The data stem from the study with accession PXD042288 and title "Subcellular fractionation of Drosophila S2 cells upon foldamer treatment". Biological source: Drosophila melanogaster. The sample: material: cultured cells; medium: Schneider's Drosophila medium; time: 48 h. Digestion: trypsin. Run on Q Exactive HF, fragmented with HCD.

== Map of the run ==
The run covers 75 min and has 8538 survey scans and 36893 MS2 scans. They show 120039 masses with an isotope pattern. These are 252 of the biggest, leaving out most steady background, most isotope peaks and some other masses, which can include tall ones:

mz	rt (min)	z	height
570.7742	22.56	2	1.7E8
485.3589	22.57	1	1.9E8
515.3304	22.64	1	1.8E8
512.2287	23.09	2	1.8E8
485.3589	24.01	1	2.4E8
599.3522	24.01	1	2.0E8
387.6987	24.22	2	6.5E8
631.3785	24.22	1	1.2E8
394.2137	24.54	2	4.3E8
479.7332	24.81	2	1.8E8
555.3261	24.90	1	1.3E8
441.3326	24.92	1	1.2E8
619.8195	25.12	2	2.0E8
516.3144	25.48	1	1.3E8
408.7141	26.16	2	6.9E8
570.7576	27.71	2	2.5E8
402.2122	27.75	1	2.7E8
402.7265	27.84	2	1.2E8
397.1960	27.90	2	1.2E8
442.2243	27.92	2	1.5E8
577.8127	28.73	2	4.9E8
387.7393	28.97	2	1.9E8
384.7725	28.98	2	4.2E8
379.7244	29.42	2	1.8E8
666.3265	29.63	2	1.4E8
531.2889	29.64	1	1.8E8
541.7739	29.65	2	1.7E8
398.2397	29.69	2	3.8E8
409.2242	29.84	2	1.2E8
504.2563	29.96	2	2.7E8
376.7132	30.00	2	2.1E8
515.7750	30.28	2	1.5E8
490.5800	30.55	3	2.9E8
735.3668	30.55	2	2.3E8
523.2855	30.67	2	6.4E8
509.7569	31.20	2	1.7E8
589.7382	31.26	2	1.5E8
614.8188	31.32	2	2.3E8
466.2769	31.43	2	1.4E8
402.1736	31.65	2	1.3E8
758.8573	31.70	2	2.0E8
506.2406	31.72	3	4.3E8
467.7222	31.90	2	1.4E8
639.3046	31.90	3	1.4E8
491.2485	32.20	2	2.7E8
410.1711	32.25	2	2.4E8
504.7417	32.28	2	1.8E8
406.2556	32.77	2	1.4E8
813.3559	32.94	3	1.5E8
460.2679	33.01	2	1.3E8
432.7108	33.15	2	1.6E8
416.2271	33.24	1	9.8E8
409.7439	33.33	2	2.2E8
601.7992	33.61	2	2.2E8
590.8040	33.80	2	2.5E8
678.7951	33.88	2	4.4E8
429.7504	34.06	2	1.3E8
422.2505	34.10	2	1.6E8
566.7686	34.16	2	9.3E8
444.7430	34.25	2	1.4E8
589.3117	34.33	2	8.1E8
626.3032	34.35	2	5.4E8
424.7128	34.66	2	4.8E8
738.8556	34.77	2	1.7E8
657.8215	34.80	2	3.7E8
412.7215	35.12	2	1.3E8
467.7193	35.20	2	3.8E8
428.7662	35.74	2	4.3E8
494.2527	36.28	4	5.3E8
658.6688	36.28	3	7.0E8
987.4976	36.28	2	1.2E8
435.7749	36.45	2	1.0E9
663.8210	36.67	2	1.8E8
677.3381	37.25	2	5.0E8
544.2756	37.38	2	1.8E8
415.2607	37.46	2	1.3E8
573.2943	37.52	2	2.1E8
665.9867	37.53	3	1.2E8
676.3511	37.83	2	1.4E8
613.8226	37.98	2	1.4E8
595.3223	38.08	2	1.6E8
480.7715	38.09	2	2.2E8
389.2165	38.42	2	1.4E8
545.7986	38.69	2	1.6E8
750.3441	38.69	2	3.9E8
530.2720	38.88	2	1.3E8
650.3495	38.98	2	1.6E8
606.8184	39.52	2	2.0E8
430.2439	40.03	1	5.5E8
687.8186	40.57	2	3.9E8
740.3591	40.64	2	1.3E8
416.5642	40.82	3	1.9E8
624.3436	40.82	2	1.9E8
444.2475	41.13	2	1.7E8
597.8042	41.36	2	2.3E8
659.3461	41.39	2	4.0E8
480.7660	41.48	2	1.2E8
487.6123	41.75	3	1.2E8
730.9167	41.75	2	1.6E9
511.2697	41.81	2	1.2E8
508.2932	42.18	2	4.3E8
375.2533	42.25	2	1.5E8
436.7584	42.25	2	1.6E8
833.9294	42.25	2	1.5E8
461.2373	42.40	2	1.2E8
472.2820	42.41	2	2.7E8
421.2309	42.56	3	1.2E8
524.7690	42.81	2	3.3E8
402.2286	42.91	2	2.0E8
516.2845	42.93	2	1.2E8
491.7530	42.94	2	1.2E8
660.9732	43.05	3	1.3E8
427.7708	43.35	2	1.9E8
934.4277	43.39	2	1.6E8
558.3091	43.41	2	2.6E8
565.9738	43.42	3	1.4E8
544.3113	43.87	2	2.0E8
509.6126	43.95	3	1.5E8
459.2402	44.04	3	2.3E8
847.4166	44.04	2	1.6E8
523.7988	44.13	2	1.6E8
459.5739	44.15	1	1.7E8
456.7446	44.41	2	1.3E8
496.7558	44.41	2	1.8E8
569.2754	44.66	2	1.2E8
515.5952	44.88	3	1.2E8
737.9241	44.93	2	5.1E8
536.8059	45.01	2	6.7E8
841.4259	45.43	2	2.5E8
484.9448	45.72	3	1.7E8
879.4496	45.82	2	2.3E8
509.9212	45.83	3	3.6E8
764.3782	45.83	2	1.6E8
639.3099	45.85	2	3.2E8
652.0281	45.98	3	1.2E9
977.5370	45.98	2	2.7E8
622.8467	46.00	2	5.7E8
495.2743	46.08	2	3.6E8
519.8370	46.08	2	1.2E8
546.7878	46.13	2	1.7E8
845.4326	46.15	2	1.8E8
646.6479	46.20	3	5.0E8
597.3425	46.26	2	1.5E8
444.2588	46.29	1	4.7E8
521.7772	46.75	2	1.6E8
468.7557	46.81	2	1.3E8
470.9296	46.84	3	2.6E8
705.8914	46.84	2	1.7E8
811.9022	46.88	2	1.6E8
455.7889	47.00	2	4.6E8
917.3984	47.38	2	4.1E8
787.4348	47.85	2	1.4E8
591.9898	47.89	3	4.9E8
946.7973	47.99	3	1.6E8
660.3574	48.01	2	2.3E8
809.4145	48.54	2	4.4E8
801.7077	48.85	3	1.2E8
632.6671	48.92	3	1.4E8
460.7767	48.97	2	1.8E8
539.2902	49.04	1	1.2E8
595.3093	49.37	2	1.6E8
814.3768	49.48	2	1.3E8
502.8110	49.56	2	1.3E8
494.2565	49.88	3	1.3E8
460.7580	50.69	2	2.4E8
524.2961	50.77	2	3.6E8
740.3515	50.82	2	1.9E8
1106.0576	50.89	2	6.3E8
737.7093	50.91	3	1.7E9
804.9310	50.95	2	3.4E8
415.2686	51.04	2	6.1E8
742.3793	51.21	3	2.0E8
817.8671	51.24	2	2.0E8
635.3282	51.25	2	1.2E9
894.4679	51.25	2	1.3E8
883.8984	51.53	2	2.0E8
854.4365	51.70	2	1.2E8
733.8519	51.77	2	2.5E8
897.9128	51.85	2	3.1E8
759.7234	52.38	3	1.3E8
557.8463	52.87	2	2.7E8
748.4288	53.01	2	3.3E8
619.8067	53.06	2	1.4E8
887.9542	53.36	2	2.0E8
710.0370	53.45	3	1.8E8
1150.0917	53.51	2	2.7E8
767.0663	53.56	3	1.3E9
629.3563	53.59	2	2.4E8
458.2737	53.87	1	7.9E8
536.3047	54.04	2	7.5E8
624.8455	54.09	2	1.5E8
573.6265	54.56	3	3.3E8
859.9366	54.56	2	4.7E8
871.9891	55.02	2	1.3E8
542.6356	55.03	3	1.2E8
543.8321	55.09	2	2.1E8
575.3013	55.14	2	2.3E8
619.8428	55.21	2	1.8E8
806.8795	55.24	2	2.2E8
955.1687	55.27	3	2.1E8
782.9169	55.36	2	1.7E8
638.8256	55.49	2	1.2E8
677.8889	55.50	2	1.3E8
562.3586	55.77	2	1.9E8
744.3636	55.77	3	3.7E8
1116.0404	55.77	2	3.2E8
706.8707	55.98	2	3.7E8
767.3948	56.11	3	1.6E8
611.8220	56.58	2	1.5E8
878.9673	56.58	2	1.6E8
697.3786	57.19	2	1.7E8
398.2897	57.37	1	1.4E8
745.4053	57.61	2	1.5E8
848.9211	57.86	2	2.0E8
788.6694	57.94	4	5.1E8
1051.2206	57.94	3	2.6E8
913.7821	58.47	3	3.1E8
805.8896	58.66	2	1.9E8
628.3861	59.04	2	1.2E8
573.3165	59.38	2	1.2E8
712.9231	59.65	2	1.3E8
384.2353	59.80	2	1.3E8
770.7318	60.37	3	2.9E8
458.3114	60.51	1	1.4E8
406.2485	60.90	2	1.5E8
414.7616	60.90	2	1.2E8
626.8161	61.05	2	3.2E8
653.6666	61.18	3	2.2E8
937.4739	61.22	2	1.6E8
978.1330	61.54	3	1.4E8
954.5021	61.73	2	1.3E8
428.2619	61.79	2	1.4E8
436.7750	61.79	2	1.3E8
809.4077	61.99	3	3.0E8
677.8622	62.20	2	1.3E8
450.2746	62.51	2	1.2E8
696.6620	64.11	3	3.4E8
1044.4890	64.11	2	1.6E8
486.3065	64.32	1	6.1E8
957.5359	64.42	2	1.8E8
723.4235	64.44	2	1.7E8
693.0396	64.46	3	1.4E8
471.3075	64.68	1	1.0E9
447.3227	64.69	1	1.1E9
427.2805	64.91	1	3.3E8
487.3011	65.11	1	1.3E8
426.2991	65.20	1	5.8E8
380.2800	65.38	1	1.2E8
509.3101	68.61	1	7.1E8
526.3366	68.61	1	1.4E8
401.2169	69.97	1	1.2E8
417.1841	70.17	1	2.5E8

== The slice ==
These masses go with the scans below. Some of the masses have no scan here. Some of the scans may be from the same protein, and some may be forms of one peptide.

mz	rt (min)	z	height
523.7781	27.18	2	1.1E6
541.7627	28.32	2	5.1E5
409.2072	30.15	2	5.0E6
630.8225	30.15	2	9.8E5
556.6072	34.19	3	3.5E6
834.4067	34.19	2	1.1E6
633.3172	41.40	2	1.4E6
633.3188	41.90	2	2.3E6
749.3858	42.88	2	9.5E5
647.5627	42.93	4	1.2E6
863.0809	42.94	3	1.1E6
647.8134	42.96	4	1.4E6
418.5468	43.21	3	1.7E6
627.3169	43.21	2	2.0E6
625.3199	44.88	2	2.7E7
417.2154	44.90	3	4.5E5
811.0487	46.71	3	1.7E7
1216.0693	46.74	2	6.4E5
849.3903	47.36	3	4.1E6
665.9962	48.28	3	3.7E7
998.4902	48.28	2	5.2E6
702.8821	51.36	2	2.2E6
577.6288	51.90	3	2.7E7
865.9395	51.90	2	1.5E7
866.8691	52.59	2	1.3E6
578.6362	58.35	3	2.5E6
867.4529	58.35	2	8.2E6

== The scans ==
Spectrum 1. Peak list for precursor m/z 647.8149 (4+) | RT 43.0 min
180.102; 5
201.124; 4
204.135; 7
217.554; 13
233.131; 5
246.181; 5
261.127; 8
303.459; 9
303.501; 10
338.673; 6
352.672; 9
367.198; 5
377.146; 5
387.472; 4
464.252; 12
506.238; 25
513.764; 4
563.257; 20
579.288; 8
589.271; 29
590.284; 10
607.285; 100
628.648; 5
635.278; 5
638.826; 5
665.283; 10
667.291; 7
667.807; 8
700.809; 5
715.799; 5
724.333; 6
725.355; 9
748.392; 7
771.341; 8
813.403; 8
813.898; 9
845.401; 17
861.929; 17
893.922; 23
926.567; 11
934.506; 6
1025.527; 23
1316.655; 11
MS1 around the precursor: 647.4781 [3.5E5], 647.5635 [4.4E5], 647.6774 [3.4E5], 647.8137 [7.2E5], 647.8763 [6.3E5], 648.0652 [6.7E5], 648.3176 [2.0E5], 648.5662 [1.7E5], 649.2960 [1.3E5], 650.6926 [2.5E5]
Candidate sequences:
1. RSFDTPPPPM(ox)EPGHPYYENIVK picked at isotope +1 (0.80)
Source protein: Phosphoglycerate mutase (Pgam1, Q9VAN7), if the peptide is right
Annotated peaks: 246.18: y2, 1025.53: y8, 1316.66: y11, 845.40: y14++, 893.92: y15++, 628.65: y16+++, 506.24: b4, 607.29: b5, 352.67: b6++, 748.39: y6-NH3, 813.40: y14-CH4SO++, 861.93: y15-CH4SO++, 589.27: b5-H2O, 563.26: b10-NH3++, 579.29: a5, 813.90: y14-CH4SO++ isotope

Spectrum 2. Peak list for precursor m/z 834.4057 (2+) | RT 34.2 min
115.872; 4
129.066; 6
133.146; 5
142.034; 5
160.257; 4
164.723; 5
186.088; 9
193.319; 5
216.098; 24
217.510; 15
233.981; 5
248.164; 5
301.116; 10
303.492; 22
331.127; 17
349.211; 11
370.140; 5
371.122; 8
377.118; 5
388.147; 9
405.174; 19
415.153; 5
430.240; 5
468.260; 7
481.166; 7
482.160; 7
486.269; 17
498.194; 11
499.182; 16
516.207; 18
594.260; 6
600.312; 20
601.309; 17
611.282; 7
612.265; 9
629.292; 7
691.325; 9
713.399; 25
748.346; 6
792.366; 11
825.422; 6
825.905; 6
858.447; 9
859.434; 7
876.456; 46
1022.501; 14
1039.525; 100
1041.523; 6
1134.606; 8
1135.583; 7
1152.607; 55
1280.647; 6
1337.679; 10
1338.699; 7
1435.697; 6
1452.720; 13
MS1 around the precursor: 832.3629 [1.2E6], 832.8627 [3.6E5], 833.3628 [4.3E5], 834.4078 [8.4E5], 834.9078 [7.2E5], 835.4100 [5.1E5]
Candidate sequences:
1. TNDGQIYYLNHTTK (0.99)
Source protein: Transcriptional coactivator yorkie (yki, Q45VV3)
Annotated peaks: 248.16: y2, 349.21: y3, 486.27: y4, 600.31: y5, 713.40: y6, 876.46: y7, 1039.53: y8, 1152.61: y9, 1337.68: y11, 1452.72: y12, 216.10: b2, 331.13: b3, 388.15: b4, 516.21: b5, 629.29: b6, 792.37: b7, 468.26: y4-H2O, 858.45: y7-H2O, 859.43: y7-NH3, 1022.50: y8-NH3, 1134.61: y9-H2O, 1135.58: y9-NH3, 1435.70: y12-NH3, 370.14: b4-H2O, 371.12: b4-NH3, 498.19: b5-H2O, 499.18: b5-NH3, 611.28: b6-H2O, 612.27: b6-NH3, 825.91: prec-NH3++, 186.09: internal GQ, 301.12: internal DGQ

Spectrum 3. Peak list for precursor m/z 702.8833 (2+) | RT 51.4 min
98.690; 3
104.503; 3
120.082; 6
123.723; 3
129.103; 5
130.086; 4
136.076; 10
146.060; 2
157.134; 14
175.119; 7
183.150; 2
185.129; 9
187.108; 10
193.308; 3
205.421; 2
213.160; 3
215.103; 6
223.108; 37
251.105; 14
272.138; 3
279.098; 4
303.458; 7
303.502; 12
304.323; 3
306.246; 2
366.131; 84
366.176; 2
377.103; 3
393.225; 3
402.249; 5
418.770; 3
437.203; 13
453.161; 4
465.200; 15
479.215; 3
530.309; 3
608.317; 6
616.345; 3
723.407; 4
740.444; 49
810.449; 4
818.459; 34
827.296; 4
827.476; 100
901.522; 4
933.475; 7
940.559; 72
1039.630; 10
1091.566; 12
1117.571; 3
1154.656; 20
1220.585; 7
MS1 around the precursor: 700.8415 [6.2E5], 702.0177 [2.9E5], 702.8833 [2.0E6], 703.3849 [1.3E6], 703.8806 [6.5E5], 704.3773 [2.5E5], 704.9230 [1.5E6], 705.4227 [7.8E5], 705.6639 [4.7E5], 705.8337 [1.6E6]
Candidate sequences:
1. SYDVISPIQLNR (0.90)
Source protein: Transcriptional coactivator yorkie (yki, Q45VV3)
Annotated peaks: 175.12: y1, 402.25: y3, 530.31: y4, 740.44: y6, 827.48: y7, 940.56: y8, 1039.63: y9, 1154.66: y10, 251.11: b2, 366.13: b3, 465.20: b4, 272.14: y2-NH3, 810.45: y7-NH3, 223.11: a2, 437.20: a4, 187.11: internal DV-CO, 213.16: internal VI, 215.10: internal DV, 279.10: internal YD, 136.08: immonium Y

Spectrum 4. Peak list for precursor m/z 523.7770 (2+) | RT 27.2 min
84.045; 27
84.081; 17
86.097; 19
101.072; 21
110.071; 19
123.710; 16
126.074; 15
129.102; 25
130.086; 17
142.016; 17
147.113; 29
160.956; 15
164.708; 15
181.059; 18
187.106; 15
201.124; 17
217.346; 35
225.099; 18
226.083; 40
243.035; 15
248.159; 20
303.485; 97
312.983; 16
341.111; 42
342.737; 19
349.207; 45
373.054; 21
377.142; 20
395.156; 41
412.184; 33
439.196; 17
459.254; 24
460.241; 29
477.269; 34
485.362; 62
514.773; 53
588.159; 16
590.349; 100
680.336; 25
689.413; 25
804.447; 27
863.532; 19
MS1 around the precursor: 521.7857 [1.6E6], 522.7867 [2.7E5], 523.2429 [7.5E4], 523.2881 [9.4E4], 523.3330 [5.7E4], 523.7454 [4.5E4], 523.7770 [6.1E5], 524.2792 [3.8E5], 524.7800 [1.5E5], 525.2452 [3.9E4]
Candidate sequences:
1. QNDVLQTTK (0.99)
Source protein: Transcriptional coactivator yorkie (yki, Q45VV3)
Annotated peaks: 147.11: y1, 248.16: y2, 349.21: y3, 477.27: y4, 590.35: y5, 689.41: y6, 804.45: y7, 129.10: y1-H2O, 130.09: y1-NH3, 459.25: y4-H2O, 460.24: y4-NH3, 225.10: b2-H2O, 226.08: b2-NH3, 341.11: b3-NH3, 439.20: b4-H2O, 680.34: b6-H2O, 101.07: a1, 514.77: prec-H2O++, 84.05: immonium Q-NH3, 84.08: immonium K-NH3, 86.10: immonium L/I

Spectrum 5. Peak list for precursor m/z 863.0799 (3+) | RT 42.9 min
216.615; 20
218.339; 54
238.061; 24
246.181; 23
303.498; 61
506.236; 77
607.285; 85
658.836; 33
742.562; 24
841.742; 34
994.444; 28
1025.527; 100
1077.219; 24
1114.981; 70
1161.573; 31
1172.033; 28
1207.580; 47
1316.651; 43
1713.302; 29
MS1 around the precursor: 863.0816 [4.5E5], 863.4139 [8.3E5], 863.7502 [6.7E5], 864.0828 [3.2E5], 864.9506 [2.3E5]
Candidate sequences:
1. RSFDTPPPPM(ox)EPGHPYYENIVK (0.90)
Source protein: Phosphoglycerate mutase (Pgam1, Q9VAN7)
Annotated peaks: 246.18: y2, 1025.53: y8, 1316.65: y11, 658.84: y11++, 506.24: b4, 607.29: b5, 1114.98: b19++, 841.74: prec-CH4SO+++

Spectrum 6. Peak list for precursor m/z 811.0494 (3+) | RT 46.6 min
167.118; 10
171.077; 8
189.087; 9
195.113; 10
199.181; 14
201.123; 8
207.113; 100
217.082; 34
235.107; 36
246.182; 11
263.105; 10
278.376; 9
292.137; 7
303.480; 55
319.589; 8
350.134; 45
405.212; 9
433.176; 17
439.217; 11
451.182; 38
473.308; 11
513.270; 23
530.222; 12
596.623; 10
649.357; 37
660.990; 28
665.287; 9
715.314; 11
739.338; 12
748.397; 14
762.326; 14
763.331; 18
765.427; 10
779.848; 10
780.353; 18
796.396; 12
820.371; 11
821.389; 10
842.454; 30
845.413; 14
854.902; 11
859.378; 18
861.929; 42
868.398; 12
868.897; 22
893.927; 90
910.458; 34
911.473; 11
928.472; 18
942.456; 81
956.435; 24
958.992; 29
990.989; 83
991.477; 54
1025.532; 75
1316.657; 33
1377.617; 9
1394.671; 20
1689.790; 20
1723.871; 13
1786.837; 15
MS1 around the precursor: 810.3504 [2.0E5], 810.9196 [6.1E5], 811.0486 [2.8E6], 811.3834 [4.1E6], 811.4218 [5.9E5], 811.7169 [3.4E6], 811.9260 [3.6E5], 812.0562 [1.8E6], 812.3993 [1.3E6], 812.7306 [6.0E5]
Against scan 5, this peptide measures about 156.09 Da lighter. The peaks in common include scan 5's y2, y8 and y11.
Candidate sequences:
1. SFDTPPPPM(ox)EPGHPYYENIVK (0.99)
Source protein: Phosphoglycerate mutase (Pgam1, Q9VAN7)
Annotated peaks: 246.18: y2, 473.31: y4, 765.43: y6, 928.47: y7, 1025.53: y8, 513.27: y8++, 1316.66: y11, 1689.79: y14, 845.41: y14++, 1786.84: y15, 893.93: y15++, 942.46: y16++, 990.99: y17++, 235.11: b2, 350.13: b3, 451.18: b4, 748.40: y6-NH3, 910.46: y7-H2O, 861.93: y15-CH4SO++, 433.18: b4-H2O, 530.22: b5-H2O, 821.39: b8-H2O, 207.11: a2, 167.12: internal PP-CO, 189.09: internal DT-CO, 195.11: internal PP, 217.08: internal DT, 263.11: internal FD, 715.31: internal PGHPYY, 780.35: internal PYYENI

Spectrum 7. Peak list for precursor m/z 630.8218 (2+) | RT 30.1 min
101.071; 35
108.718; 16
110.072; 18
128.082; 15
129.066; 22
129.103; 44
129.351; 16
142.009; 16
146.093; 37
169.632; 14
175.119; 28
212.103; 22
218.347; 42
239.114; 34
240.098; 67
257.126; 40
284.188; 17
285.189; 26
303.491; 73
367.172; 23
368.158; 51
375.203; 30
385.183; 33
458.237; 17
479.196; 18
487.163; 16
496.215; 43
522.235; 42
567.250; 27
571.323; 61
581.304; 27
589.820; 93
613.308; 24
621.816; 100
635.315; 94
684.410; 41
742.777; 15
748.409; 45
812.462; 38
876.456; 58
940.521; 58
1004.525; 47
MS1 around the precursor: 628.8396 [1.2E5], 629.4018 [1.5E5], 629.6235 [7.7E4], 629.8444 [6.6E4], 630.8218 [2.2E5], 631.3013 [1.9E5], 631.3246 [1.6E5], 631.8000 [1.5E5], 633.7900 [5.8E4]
Candidate sequences:
1. QQQQILM(ox)AER (0.99)
Source protein: Transcriptional coactivator yorkie (yki, Q45VV3)
Annotated peaks: 175.12: y1, 375.20: y3, 522.24: y4, 635.32: y5, 748.41: y6, 876.46: y7, 1004.53: y8, 257.13: b2, 385.18: b3, 458.24: y4-CH4SO, 571.32: y5-CH4SO, 684.41: y6-CH4SO, 812.46: y7-CH4SO, 940.52: y8-CH4SO, 239.11: b2-H2O, 240.10: b2-NH3, 367.17: b3-H2O, 368.16: b3-NH3, 496.22: b4-NH3, 101.07: a1, 621.82: prec-H2O++

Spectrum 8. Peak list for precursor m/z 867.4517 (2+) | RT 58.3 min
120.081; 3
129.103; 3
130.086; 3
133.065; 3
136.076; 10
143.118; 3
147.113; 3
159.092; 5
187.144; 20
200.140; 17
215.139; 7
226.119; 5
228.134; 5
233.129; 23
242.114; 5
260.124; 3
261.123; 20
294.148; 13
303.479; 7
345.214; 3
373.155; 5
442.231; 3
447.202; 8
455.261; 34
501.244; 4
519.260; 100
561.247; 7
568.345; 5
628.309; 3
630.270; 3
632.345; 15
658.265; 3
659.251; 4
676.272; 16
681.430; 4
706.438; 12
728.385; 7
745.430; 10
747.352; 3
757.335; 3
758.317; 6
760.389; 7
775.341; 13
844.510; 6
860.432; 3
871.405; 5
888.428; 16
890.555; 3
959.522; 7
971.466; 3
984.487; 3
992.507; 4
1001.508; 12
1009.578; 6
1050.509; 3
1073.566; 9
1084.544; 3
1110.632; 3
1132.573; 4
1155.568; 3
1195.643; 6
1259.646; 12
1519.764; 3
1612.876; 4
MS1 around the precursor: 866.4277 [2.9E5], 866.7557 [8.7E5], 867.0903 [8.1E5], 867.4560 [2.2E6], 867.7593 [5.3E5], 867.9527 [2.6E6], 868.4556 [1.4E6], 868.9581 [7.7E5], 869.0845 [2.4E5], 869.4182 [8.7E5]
Candidate sequences:
1. TLPYWNDVIIPQM(ox)K (0.99)
Source protein: Phosphoglycerate mutase (Pgam1, Q9VAN7)
Annotated peaks: 147.11: y1, 294.15: y2, 519.26: y4, 632.35: y5, 745.43: y6, 959.52: y8, 1073.57: y9, 1259.65: y10, 1519.76: y12, 760.39: y12++, 215.14: b2, 129.10: y1-H2O, 130.09: y1-NH3, 455.26: y4-CH4SO, 568.35: y5-CH4SO, 681.43: y6-CH4SO, 1195.64: y10-CH4SO, 728.39: y12-CH4SO++, 971.47: b8-H2O, 1084.54: b9-H2O, 187.14: a2, 226.12: internal PQ, 233.13: internal PY-CO, 261.12: internal PY, 373.16: internal PQM(ox), 442.23: internal NDVI, 447.20: internal PYW, 561.25: internal PYWN, 676.27: internal PYWND, 775.34: internal PYWNDV, 136.08: immonium Y, 159.09: immonium W

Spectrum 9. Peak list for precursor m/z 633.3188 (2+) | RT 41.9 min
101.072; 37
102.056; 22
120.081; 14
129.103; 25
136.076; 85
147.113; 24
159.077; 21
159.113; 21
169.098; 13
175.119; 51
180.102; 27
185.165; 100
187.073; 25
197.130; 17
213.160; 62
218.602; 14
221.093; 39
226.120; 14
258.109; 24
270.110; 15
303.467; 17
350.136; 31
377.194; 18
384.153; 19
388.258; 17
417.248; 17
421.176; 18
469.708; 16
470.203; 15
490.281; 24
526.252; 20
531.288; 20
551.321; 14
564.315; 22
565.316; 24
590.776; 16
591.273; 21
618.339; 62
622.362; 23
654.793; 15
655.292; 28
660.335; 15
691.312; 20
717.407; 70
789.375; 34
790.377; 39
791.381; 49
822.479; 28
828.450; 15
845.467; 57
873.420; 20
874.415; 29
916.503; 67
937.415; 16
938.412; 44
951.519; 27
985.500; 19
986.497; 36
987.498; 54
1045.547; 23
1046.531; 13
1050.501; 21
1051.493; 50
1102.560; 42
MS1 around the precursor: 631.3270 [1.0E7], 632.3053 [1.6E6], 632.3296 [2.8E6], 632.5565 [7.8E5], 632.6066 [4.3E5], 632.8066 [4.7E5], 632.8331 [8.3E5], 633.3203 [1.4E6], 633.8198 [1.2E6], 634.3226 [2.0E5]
Candidate sequences:
1. YGEAQVQIW(ox)R (0.90)
Source protein: Phosphoglycerate mutase (Pgam1, Q9VAN7)
Annotated peaks: 175.12: y1, 377.19: y2, 490.28: y3, 618.34: y4, 717.41: y5, 845.47: y6, 916.50: y7, 1045.55: y8, 1102.56: y9, 221.09: b2, 350.14: b3, 421.18: b4, 258.11: internal GEA, 101.07: immonium Q, 102.06: immonium E, 136.08: immonium Y

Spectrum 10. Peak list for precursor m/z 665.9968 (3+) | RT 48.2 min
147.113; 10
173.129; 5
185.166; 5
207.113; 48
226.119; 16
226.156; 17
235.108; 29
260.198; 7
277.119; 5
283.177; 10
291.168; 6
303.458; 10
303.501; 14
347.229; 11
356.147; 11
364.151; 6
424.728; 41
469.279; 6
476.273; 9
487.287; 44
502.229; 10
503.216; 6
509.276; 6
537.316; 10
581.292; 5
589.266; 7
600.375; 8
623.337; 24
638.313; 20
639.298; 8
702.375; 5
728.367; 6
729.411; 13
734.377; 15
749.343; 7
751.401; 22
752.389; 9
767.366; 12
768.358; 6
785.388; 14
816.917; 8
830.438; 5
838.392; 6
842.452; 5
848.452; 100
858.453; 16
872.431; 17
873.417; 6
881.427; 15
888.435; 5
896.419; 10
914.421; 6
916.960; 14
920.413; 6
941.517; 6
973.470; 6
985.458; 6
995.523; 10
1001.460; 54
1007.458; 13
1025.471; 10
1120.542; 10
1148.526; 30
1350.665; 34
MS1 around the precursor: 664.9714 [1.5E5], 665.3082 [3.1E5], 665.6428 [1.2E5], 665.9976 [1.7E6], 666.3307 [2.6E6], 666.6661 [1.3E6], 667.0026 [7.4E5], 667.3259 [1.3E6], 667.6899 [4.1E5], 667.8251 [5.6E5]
Candidate sequences:
1. YAEGPKPEEFPQFESLK (0.99)
Source protein: Phosphoglycerate mutase (Pgam1, Q9VAN7)
Annotated peaks: 147.11: y1, 260.20: y2, 347.23: y3, 476.27: y4, 623.34: y5, 751.40: y6, 848.45: y7, 424.73: y7++, 995.52: y8, 1350.67: y11, 816.92: y14++, 916.96: y16++, 235.11: b2, 364.15: b3, 1001.46: b9, 1148.53: b10, 734.38: y6-NH3, 830.44: y7-H2O, 207.11: a2, 973.47: a9, 226.12: internal PQ, 226.16: internal PK, 277.12: internal EF, 283.18: internal GPK, 356.15: internal PEE, 502.23: internal EFPQ, 503.22: internal PEEF, 581.29: internal PKPEE, 589.27: internal PQFES, 728.37: internal PKPEEF

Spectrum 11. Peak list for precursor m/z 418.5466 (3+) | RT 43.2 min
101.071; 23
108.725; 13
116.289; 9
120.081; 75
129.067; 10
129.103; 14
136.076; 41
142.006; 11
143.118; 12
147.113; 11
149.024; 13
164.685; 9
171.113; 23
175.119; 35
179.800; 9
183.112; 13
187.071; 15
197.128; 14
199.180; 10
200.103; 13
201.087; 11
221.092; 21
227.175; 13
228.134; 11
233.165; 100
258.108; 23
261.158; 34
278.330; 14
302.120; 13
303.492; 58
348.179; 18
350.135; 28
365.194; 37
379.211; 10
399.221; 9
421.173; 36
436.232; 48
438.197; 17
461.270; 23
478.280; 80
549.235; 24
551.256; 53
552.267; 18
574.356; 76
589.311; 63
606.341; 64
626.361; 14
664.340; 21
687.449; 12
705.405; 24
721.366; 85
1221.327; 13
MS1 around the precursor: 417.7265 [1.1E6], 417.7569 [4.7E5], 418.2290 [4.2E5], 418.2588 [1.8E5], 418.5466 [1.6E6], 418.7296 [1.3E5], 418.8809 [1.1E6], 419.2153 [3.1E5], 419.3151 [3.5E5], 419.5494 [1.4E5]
Compared with scan 9, the neutral mass is about 12.01 Da lighter. The peaks in common include scan 9's b2, b3, b4 and y1. Moved by the same mass: scan 9's y2 to 365.19, y3 to 478.28, y4 to 606.34, y5 to 705.41.
Candidate sequences:
1. YGEAQVQIW(kyn)R (0.90)
Source protein: Phosphoglycerate mutase (Pgam1, Q9VAN7)
Annotated peaks: 175.12: y1, 365.19: y2, 478.28: y3, 606.34: y4, 705.41: y5, 221.09: b2, 350.14: b3, 421.17: b4, 549.24: b5, 589.31: y4-NH3, 258.11: internal GEA, 101.07: immonium Q, 136.08: immonium Y

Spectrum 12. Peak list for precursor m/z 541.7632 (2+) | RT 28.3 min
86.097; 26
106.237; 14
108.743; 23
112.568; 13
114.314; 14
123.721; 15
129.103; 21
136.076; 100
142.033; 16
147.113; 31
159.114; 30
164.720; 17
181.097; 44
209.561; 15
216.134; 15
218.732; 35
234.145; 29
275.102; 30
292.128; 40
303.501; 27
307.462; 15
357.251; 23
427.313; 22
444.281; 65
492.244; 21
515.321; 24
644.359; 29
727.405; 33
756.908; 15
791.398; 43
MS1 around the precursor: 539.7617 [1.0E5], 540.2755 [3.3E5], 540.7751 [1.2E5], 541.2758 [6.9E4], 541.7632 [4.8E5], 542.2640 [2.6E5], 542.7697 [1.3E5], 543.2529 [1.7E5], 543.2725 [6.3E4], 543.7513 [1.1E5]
Candidate sequences:
1. YQM(ox)EAPLSK (0.99)
Source protein: glycerol kinase (Gk1, Q9W0U0)
Annotated peaks: 147.11: y1, 234.15: y2, 444.28: y4, 515.32: y5, 644.36: y6, 791.40: y7, 292.13: b2, 129.10: y1-H2O, 216.13: y2-H2O, 275.10: b2-NH3, 86.10: immonium L/I, 136.08: immonium Y

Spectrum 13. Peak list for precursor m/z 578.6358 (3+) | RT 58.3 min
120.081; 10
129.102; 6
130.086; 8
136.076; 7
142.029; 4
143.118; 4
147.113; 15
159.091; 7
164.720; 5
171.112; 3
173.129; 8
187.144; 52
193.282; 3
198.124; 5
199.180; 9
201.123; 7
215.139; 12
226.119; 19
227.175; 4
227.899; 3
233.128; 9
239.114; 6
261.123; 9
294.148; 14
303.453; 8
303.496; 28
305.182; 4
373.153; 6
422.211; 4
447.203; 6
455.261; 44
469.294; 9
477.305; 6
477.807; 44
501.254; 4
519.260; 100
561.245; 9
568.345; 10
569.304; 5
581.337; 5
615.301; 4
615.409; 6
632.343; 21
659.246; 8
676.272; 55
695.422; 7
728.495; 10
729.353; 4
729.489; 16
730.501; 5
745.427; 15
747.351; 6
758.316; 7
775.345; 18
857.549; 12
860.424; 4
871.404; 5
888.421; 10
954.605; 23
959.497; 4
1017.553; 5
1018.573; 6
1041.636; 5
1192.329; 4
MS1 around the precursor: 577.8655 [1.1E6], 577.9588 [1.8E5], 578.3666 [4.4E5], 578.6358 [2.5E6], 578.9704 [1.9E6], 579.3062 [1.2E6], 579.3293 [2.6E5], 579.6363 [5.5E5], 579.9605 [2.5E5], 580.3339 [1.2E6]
Same neutral mass as scan 8, in a different charge state and at about the same time. Shared peaks include scan 8's b2, y1, y2, y4, y5 and y6.
Candidate sequences:
1. TLPYWNDVIIPQM(ox)K (0.99)
Source protein: Phosphoglycerate mutase (Pgam1, Q9VAN7)
Annotated peaks: 147.11: y1, 294.15: y2, 422.21: y3, 519.26: y4, 632.34: y5, 745.43: y6, 215.14: b2, 129.10: y1-H2O, 130.09: y1-NH3, 455.26: y4-CH4SO, 568.35: y5-CH4SO, 187.14: a2, 373.15: internal PQM(ox), 447.20: internal PYW, 561.25: internal PYWN, 676.27: internal PYWND, 775.35: internal PYWNDV, 136.08: immonium Y, 159.09: immonium W

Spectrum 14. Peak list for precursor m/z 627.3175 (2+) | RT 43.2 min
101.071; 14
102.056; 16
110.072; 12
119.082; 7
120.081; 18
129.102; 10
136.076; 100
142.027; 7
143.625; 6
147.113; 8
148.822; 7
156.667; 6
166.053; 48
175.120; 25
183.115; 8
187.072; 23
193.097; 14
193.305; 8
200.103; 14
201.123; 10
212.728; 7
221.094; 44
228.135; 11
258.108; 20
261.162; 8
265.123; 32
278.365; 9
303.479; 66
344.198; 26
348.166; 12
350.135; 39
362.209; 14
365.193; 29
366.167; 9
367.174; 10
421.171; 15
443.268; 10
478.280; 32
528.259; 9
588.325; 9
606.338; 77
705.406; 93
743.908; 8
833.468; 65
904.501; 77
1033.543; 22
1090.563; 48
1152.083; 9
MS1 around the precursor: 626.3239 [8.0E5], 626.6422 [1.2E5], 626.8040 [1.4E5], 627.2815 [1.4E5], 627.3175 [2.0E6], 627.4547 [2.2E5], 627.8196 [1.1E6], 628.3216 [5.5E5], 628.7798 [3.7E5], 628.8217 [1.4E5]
The same neutral mass as scan 11, in a different charge state and at about the same time. The peaks in common include that scan's b2, b3, b4, y1, y2, y3, y4 and y5.
Candidate sequences:
1. YGEAQVQIW(kyn)R (0.90)
Source protein: Phosphoglycerate mutase (Pgam1, Q9VAN7)
Annotated peaks: 175.12: y1, 365.19: y2, 478.28: y3, 606.34: y4, 705.41: y5, 833.47: y6, 904.50: y7, 1033.54: y8, 1090.56: y9, 221.09: b2, 350.14: b3, 421.17: b4, 348.17: y2-NH3, 588.33: y4-H2O, 193.10: a2, 187.07: internal GE, 200.10: internal AQ, 228.14: internal QV, 258.11: internal GEA, 101.07: immonium Q, 102.06: immonium E, 136.08: immonium Y

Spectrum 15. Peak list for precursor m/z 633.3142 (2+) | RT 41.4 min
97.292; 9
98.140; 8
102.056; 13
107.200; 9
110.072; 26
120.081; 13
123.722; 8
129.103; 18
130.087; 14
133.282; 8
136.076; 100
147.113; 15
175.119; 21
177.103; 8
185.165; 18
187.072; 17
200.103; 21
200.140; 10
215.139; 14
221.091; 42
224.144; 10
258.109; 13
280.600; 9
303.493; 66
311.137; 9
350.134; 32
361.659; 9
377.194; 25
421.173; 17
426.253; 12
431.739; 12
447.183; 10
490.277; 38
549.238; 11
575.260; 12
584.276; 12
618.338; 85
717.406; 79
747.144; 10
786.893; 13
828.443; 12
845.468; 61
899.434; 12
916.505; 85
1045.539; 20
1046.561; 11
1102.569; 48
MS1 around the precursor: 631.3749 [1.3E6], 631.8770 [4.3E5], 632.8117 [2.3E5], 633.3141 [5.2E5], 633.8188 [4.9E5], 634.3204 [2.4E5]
Same precursor as scan 9. Recurring here: that scan's y2, y3, y4, y5, y6, y7, y8 and y9.
Candidate sequences:
1. YGEAQVQIW(ox)R (0.90)
Source protein: Phosphoglycerate mutase (Pgam1, Q9VAN7)
Annotated peaks: 175.12: y1, 377.19: y2, 490.28: y3, 618.34: y4, 717.41: y5, 845.47: y6, 916.51: y7, 1045.54: y8, 1102.57: y9, 221.09: b2, 350.13: b3, 421.17: b4, 549.24: b5, 828.44: y6-NH3, 187.07: internal GE, 200.10: internal AQ, 258.11: internal GEA, 102.06: immonium E, 136.08: immonium Y

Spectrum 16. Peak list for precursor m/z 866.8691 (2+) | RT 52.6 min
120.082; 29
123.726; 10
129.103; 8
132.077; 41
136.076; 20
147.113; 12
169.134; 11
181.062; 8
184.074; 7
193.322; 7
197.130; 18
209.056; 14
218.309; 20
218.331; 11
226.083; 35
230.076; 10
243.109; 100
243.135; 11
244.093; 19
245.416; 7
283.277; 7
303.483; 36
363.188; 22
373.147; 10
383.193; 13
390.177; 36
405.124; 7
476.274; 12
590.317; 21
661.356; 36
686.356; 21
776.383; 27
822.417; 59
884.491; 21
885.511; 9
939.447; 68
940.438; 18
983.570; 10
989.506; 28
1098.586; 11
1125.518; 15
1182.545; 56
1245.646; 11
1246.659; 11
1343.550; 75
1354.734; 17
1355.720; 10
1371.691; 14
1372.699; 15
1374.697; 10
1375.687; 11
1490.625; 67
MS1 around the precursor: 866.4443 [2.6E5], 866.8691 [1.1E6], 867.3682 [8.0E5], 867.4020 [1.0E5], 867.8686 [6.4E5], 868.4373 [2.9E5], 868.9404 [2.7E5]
Candidate sequences:
1. NQFC[+58.0055]GWYDANLSEK (0.90)
Source protein: Phosphoglycerate mutase (Pgam1, Q9VAN7)
Annotated peaks: 147.11: y1, 363.19: y3, 476.27: y4, 590.32: y5, 661.36: y6, 776.38: y7, 939.45: y8, 1125.52: y9, 1182.55: y10, 1343.55: y11, 1490.63: y12, 243.11: b2, 390.18: b3, 129.10: y1-H2O, 226.08: b2-NH3, 373.15: b3-NH3, 405.12: internal C[+58.0055]GW, 120.08: immonium F, 136.08: immonium Y

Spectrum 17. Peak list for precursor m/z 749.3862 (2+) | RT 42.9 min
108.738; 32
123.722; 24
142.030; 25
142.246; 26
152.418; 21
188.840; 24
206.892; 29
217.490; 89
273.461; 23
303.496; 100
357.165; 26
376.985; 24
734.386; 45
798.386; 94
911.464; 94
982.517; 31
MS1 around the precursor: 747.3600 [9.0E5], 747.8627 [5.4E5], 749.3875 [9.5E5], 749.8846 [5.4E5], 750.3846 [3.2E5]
Candidate sequences:
1. IAETTALGAAM(ox)AAYK (0.60)
Source protein: glycerol kinase (Gk1, Q9W0U0), if the peptide is right
Annotated peaks: 798.39: y8, 911.46: y9, 982.52: y10, 734.39: y8-CH4SO

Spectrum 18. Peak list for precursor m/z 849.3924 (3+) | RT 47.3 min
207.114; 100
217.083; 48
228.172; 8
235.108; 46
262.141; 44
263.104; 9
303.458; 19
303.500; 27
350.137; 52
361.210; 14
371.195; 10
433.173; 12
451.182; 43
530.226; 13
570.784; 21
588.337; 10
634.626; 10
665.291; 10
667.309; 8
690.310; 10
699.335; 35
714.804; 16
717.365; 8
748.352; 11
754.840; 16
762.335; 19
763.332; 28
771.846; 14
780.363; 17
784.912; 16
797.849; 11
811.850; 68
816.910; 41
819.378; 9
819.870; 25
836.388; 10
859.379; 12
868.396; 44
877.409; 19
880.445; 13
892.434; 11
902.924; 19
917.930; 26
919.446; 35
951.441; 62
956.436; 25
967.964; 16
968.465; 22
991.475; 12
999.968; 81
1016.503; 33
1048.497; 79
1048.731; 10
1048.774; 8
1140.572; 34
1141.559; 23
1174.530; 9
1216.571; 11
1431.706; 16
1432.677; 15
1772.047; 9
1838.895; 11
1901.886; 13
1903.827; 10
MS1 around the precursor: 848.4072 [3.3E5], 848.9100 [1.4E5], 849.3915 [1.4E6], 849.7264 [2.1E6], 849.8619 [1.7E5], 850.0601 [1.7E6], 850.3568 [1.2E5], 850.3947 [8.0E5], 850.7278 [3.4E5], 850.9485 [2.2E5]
Compared with scan 6, the neutral mass is about 115.03 Da heavier. Recurring here: that scan's b2, b3 and b4. Moved by the same mass, divided by the ion's charge: that scan's y2 to 361.21 (y3 here), y4 to 588.34 (y5 here), y6 to 880.45 (y7 here), y8 to 1140.57 (y9 here), y8++ to 570.78 (y9++ here).
Candidate sequences:
1. SFDTPPPPM(ox)EPGHPYYENIVKD (0.95)
Source protein: Phosphoglycerate mutase (Pgam1, Q9VAN7)
Annotated peaks: 262.14: y2, 361.21: y3, 588.34: y5, 880.45: y7, 1140.57: y9, 570.78: y9++, 1431.71: y12, 902.92: y15++, 1901.89: y16, 951.44: y16++, 999.97: y17++, 1048.50: y18++, 235.11: b2, 350.14: b3, 451.18: b4, 919.45: y16-CH4SO++, 1016.50: y18-CH4SO++, 433.17: b4-H2O, 530.23: b5-H2O, 207.11: a2, 217.08: internal DT, 228.17: internal VK, 263.10: internal FD, 780.36: internal PYYENI

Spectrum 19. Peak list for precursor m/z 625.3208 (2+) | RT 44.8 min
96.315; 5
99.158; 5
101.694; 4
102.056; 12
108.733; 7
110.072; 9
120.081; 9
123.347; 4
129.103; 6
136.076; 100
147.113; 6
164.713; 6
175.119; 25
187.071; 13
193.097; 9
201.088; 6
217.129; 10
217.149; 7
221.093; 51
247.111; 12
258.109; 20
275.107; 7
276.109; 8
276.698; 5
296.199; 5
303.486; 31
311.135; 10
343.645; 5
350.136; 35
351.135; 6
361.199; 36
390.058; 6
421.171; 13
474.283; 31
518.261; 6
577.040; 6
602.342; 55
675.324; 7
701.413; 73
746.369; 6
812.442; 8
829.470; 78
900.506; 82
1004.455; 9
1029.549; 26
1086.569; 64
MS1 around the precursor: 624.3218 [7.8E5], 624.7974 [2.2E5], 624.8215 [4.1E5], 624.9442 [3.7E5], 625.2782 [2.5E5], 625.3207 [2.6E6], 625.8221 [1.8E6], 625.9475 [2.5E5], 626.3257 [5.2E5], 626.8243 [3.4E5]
Compared with scan 11, this peptide measures about 3.99 Da lighter. Shared peaks include scan 11's b2, b3, b4 and y1. Moved by the same mass: scan 11's y2 to 361.20, y3 to 474.28, y4 to 602.34, y5 to 701.41.
Candidate sequences:
1. YGEAQVQIWR (0.99)
Source protein: Phosphoglycerate mutase (Pgam1, Q9VAN7)
Annotated peaks: 175.12: y1, 361.20: y2, 474.28: y3, 602.34: y4, 701.41: y5, 829.47: y6, 900.51: y7, 1029.55: y8, 1086.57: y9, 221.09: b2, 350.14: b3, 421.17: b4, 812.44: y6-NH3, 193.10: a2, 187.07: internal GE, 201.09: internal EA, 258.11: internal GEA, 102.06: immonium E, 136.08: immonium Y

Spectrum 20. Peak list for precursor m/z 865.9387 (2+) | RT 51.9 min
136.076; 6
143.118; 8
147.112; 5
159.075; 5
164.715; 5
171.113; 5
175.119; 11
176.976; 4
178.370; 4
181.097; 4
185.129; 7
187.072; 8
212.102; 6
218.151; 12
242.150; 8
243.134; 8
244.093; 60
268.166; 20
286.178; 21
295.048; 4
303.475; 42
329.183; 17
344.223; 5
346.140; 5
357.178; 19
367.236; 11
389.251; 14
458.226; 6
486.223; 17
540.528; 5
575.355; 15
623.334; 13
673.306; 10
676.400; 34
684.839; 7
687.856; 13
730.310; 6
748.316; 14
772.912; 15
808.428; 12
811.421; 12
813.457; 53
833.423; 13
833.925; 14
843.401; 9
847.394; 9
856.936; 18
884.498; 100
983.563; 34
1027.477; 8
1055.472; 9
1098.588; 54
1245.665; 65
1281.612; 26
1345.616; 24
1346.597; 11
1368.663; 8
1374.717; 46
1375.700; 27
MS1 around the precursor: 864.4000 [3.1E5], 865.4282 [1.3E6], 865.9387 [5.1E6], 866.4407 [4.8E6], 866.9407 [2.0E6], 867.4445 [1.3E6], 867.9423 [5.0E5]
Candidate sequences:
1. DAGLEFDVAHTSVLTR (0.99)
Source protein: Phosphoglycerate mutase (Pgam1, Q9VAN7)
Annotated peaks: 175.12: y1, 389.25: y3, 575.36: y5, 676.40: y6, 813.46: y7, 884.50: y8, 983.56: y9, 1098.59: y10, 1245.67: y11, 623.33: y11++, 1374.72: y12, 687.86: y12++, 772.91: y14++, 808.43: y15++, 187.07: b2, 244.09: b3, 357.18: b4, 486.22: b5, 748.32: b7, 847.39: b8, 1055.47: b10, 730.31: b7-H2O, 159.08: a2, 329.18: a4, 458.23: a5, 856.94: prec-H2O++, 143.12: internal GL-CO, 171.11: internal GL, 242.15: internal AGL, 243.13: internal LE

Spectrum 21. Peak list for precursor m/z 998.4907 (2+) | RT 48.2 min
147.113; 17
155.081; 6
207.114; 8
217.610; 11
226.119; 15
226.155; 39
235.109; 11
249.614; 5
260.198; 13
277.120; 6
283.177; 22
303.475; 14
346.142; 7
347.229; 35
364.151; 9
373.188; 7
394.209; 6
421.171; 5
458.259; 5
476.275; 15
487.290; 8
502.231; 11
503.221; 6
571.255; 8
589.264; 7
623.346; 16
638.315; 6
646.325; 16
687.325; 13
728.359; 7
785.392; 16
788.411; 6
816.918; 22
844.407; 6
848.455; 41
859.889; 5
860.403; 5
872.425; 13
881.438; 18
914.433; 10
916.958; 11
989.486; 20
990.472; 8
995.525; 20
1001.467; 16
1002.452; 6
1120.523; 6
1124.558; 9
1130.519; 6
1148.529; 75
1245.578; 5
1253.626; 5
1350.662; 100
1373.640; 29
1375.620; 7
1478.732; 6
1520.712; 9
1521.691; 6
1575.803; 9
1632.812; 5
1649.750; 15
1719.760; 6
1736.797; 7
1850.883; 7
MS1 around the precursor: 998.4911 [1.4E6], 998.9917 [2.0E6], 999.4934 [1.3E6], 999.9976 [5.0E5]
Same neutral mass as scan 10, at another charge and at about the same time. The peaks in common include that scan's y3, y4, y5, y7, y8, y11, y14++ and y16++.
Candidate sequences:
1. YAEGPKPEEFPQFESLK (0.99)
Source protein: Phosphoglycerate mutase (Pgam1, Q9VAN7)
Annotated peaks: 147.11: y1, 260.20: y2, 347.23: y3, 476.28: y4, 623.35: y5, 848.46: y7, 995.53: y8, 1124.56: y9, 1253.63: y10, 1350.66: y11, 1478.73: y12, 1575.80: y13, 788.41: y13++, 1632.81: y14, 816.92: y14++, 881.44: y15++, 916.96: y16++, 235.11: b2, 364.15: b3, 421.17: b4, 646.33: b6, 872.43: b8, 1001.47: b9, 1148.53: b10, 1245.58: b11, 1373.64: b12, 687.33: b12++, 1520.71: b13, 1649.75: b14, 1736.80: b15, 458.26: y4-H2O, 346.14: b3-H2O, 1130.52: b10-H2O, 1719.76: b15-NH3, 859.89: b15-H2O++, 207.11: a2, 989.49: prec-H2O++, 155.08: internal GP, 226.12: internal PQ, 226.16: internal PK, 277.12: internal EF, 283.18: internal GPK, 373.19: internal FPQ, 502.23: internal EFPQ, 589.26: internal PQFES, 728.36: internal PKPEEF

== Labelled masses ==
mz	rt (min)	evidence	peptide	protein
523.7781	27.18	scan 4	QNDVLQTTK	yki
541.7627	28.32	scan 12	YQM(ox)EAPLSK	Gk1
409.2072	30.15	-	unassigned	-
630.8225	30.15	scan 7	QQQQILM(ox)AER	yki
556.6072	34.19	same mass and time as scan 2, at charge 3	TNDGQIYYLNHTTK	yki
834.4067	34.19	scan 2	TNDGQIYYLNHTTK	yki
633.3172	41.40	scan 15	YGEAQVQIW(ox)R	Pgam1
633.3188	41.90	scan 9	YGEAQVQIW(ox)R	Pgam1
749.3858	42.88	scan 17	IAETTALGAAM(ox)AAYK (uncertain)	Gk1, if the peptide is right
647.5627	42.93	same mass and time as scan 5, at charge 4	RSFDTPPPPM(ox)EPGHPYYENIVK	Pgam1
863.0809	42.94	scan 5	RSFDTPPPPM(ox)EPGHPYYENIVK	Pgam1
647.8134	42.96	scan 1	RSFDTPPPPM(ox)EPGHPYYENIVK picked at isotope +1 (uncertain)	Pgam1, if the peptide is right
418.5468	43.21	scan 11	YGEAQVQIW(kyn)R	Pgam1
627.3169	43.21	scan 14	YGEAQVQIW(kyn)R	Pgam1
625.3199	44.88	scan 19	YGEAQVQIWR	Pgam1
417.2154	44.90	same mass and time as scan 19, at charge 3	YGEAQVQIWR	Pgam1
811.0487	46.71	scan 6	SFDTPPPPM(ox)EPGHPYYENIVK	Pgam1
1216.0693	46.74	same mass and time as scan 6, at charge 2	SFDTPPPPM(ox)EPGHPYYENIVK	Pgam1
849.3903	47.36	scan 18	SFDTPPPPM(ox)EPGHPYYENIVKD	Pgam1
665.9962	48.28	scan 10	YAEGPKPEEFPQFESLK	Pgam1
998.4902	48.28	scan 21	YAEGPKPEEFPQFESLK	Pgam1
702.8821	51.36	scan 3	SYDVISPIQLNR	yki
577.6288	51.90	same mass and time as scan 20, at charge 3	DAGLEFDVAHTSVLTR	Pgam1
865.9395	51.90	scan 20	DAGLEFDVAHTSVLTR	Pgam1
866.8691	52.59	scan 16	NQFC[+58.0055]GWYDANLSEK	Pgam1
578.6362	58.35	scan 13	TLPYWNDVIIPQM(ox)K	Pgam1
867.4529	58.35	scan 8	TLPYWNDVIIPQM(ox)K	Pgam1

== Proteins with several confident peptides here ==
- Scans 2, 3, 4 and 7: 4 peptides of Transcriptional coactivator yorkie (yki, Q45VV3). These scans cover residues 227-238, 252-265, 278-287 and 290-298 of its 395 residues.
- Scans 5, 6, 8, 9, 10, 11, 13, 14, 15, 16, 18, 19, 20 and 21: 8 peptides of Phosphoglycerate mutase (Pgam1, Q9VAN7). These scans cover residues 21-34, 48-63, 108-140, 143-159 and 165-178 of its 255 residues. Scan 1 may belong here too.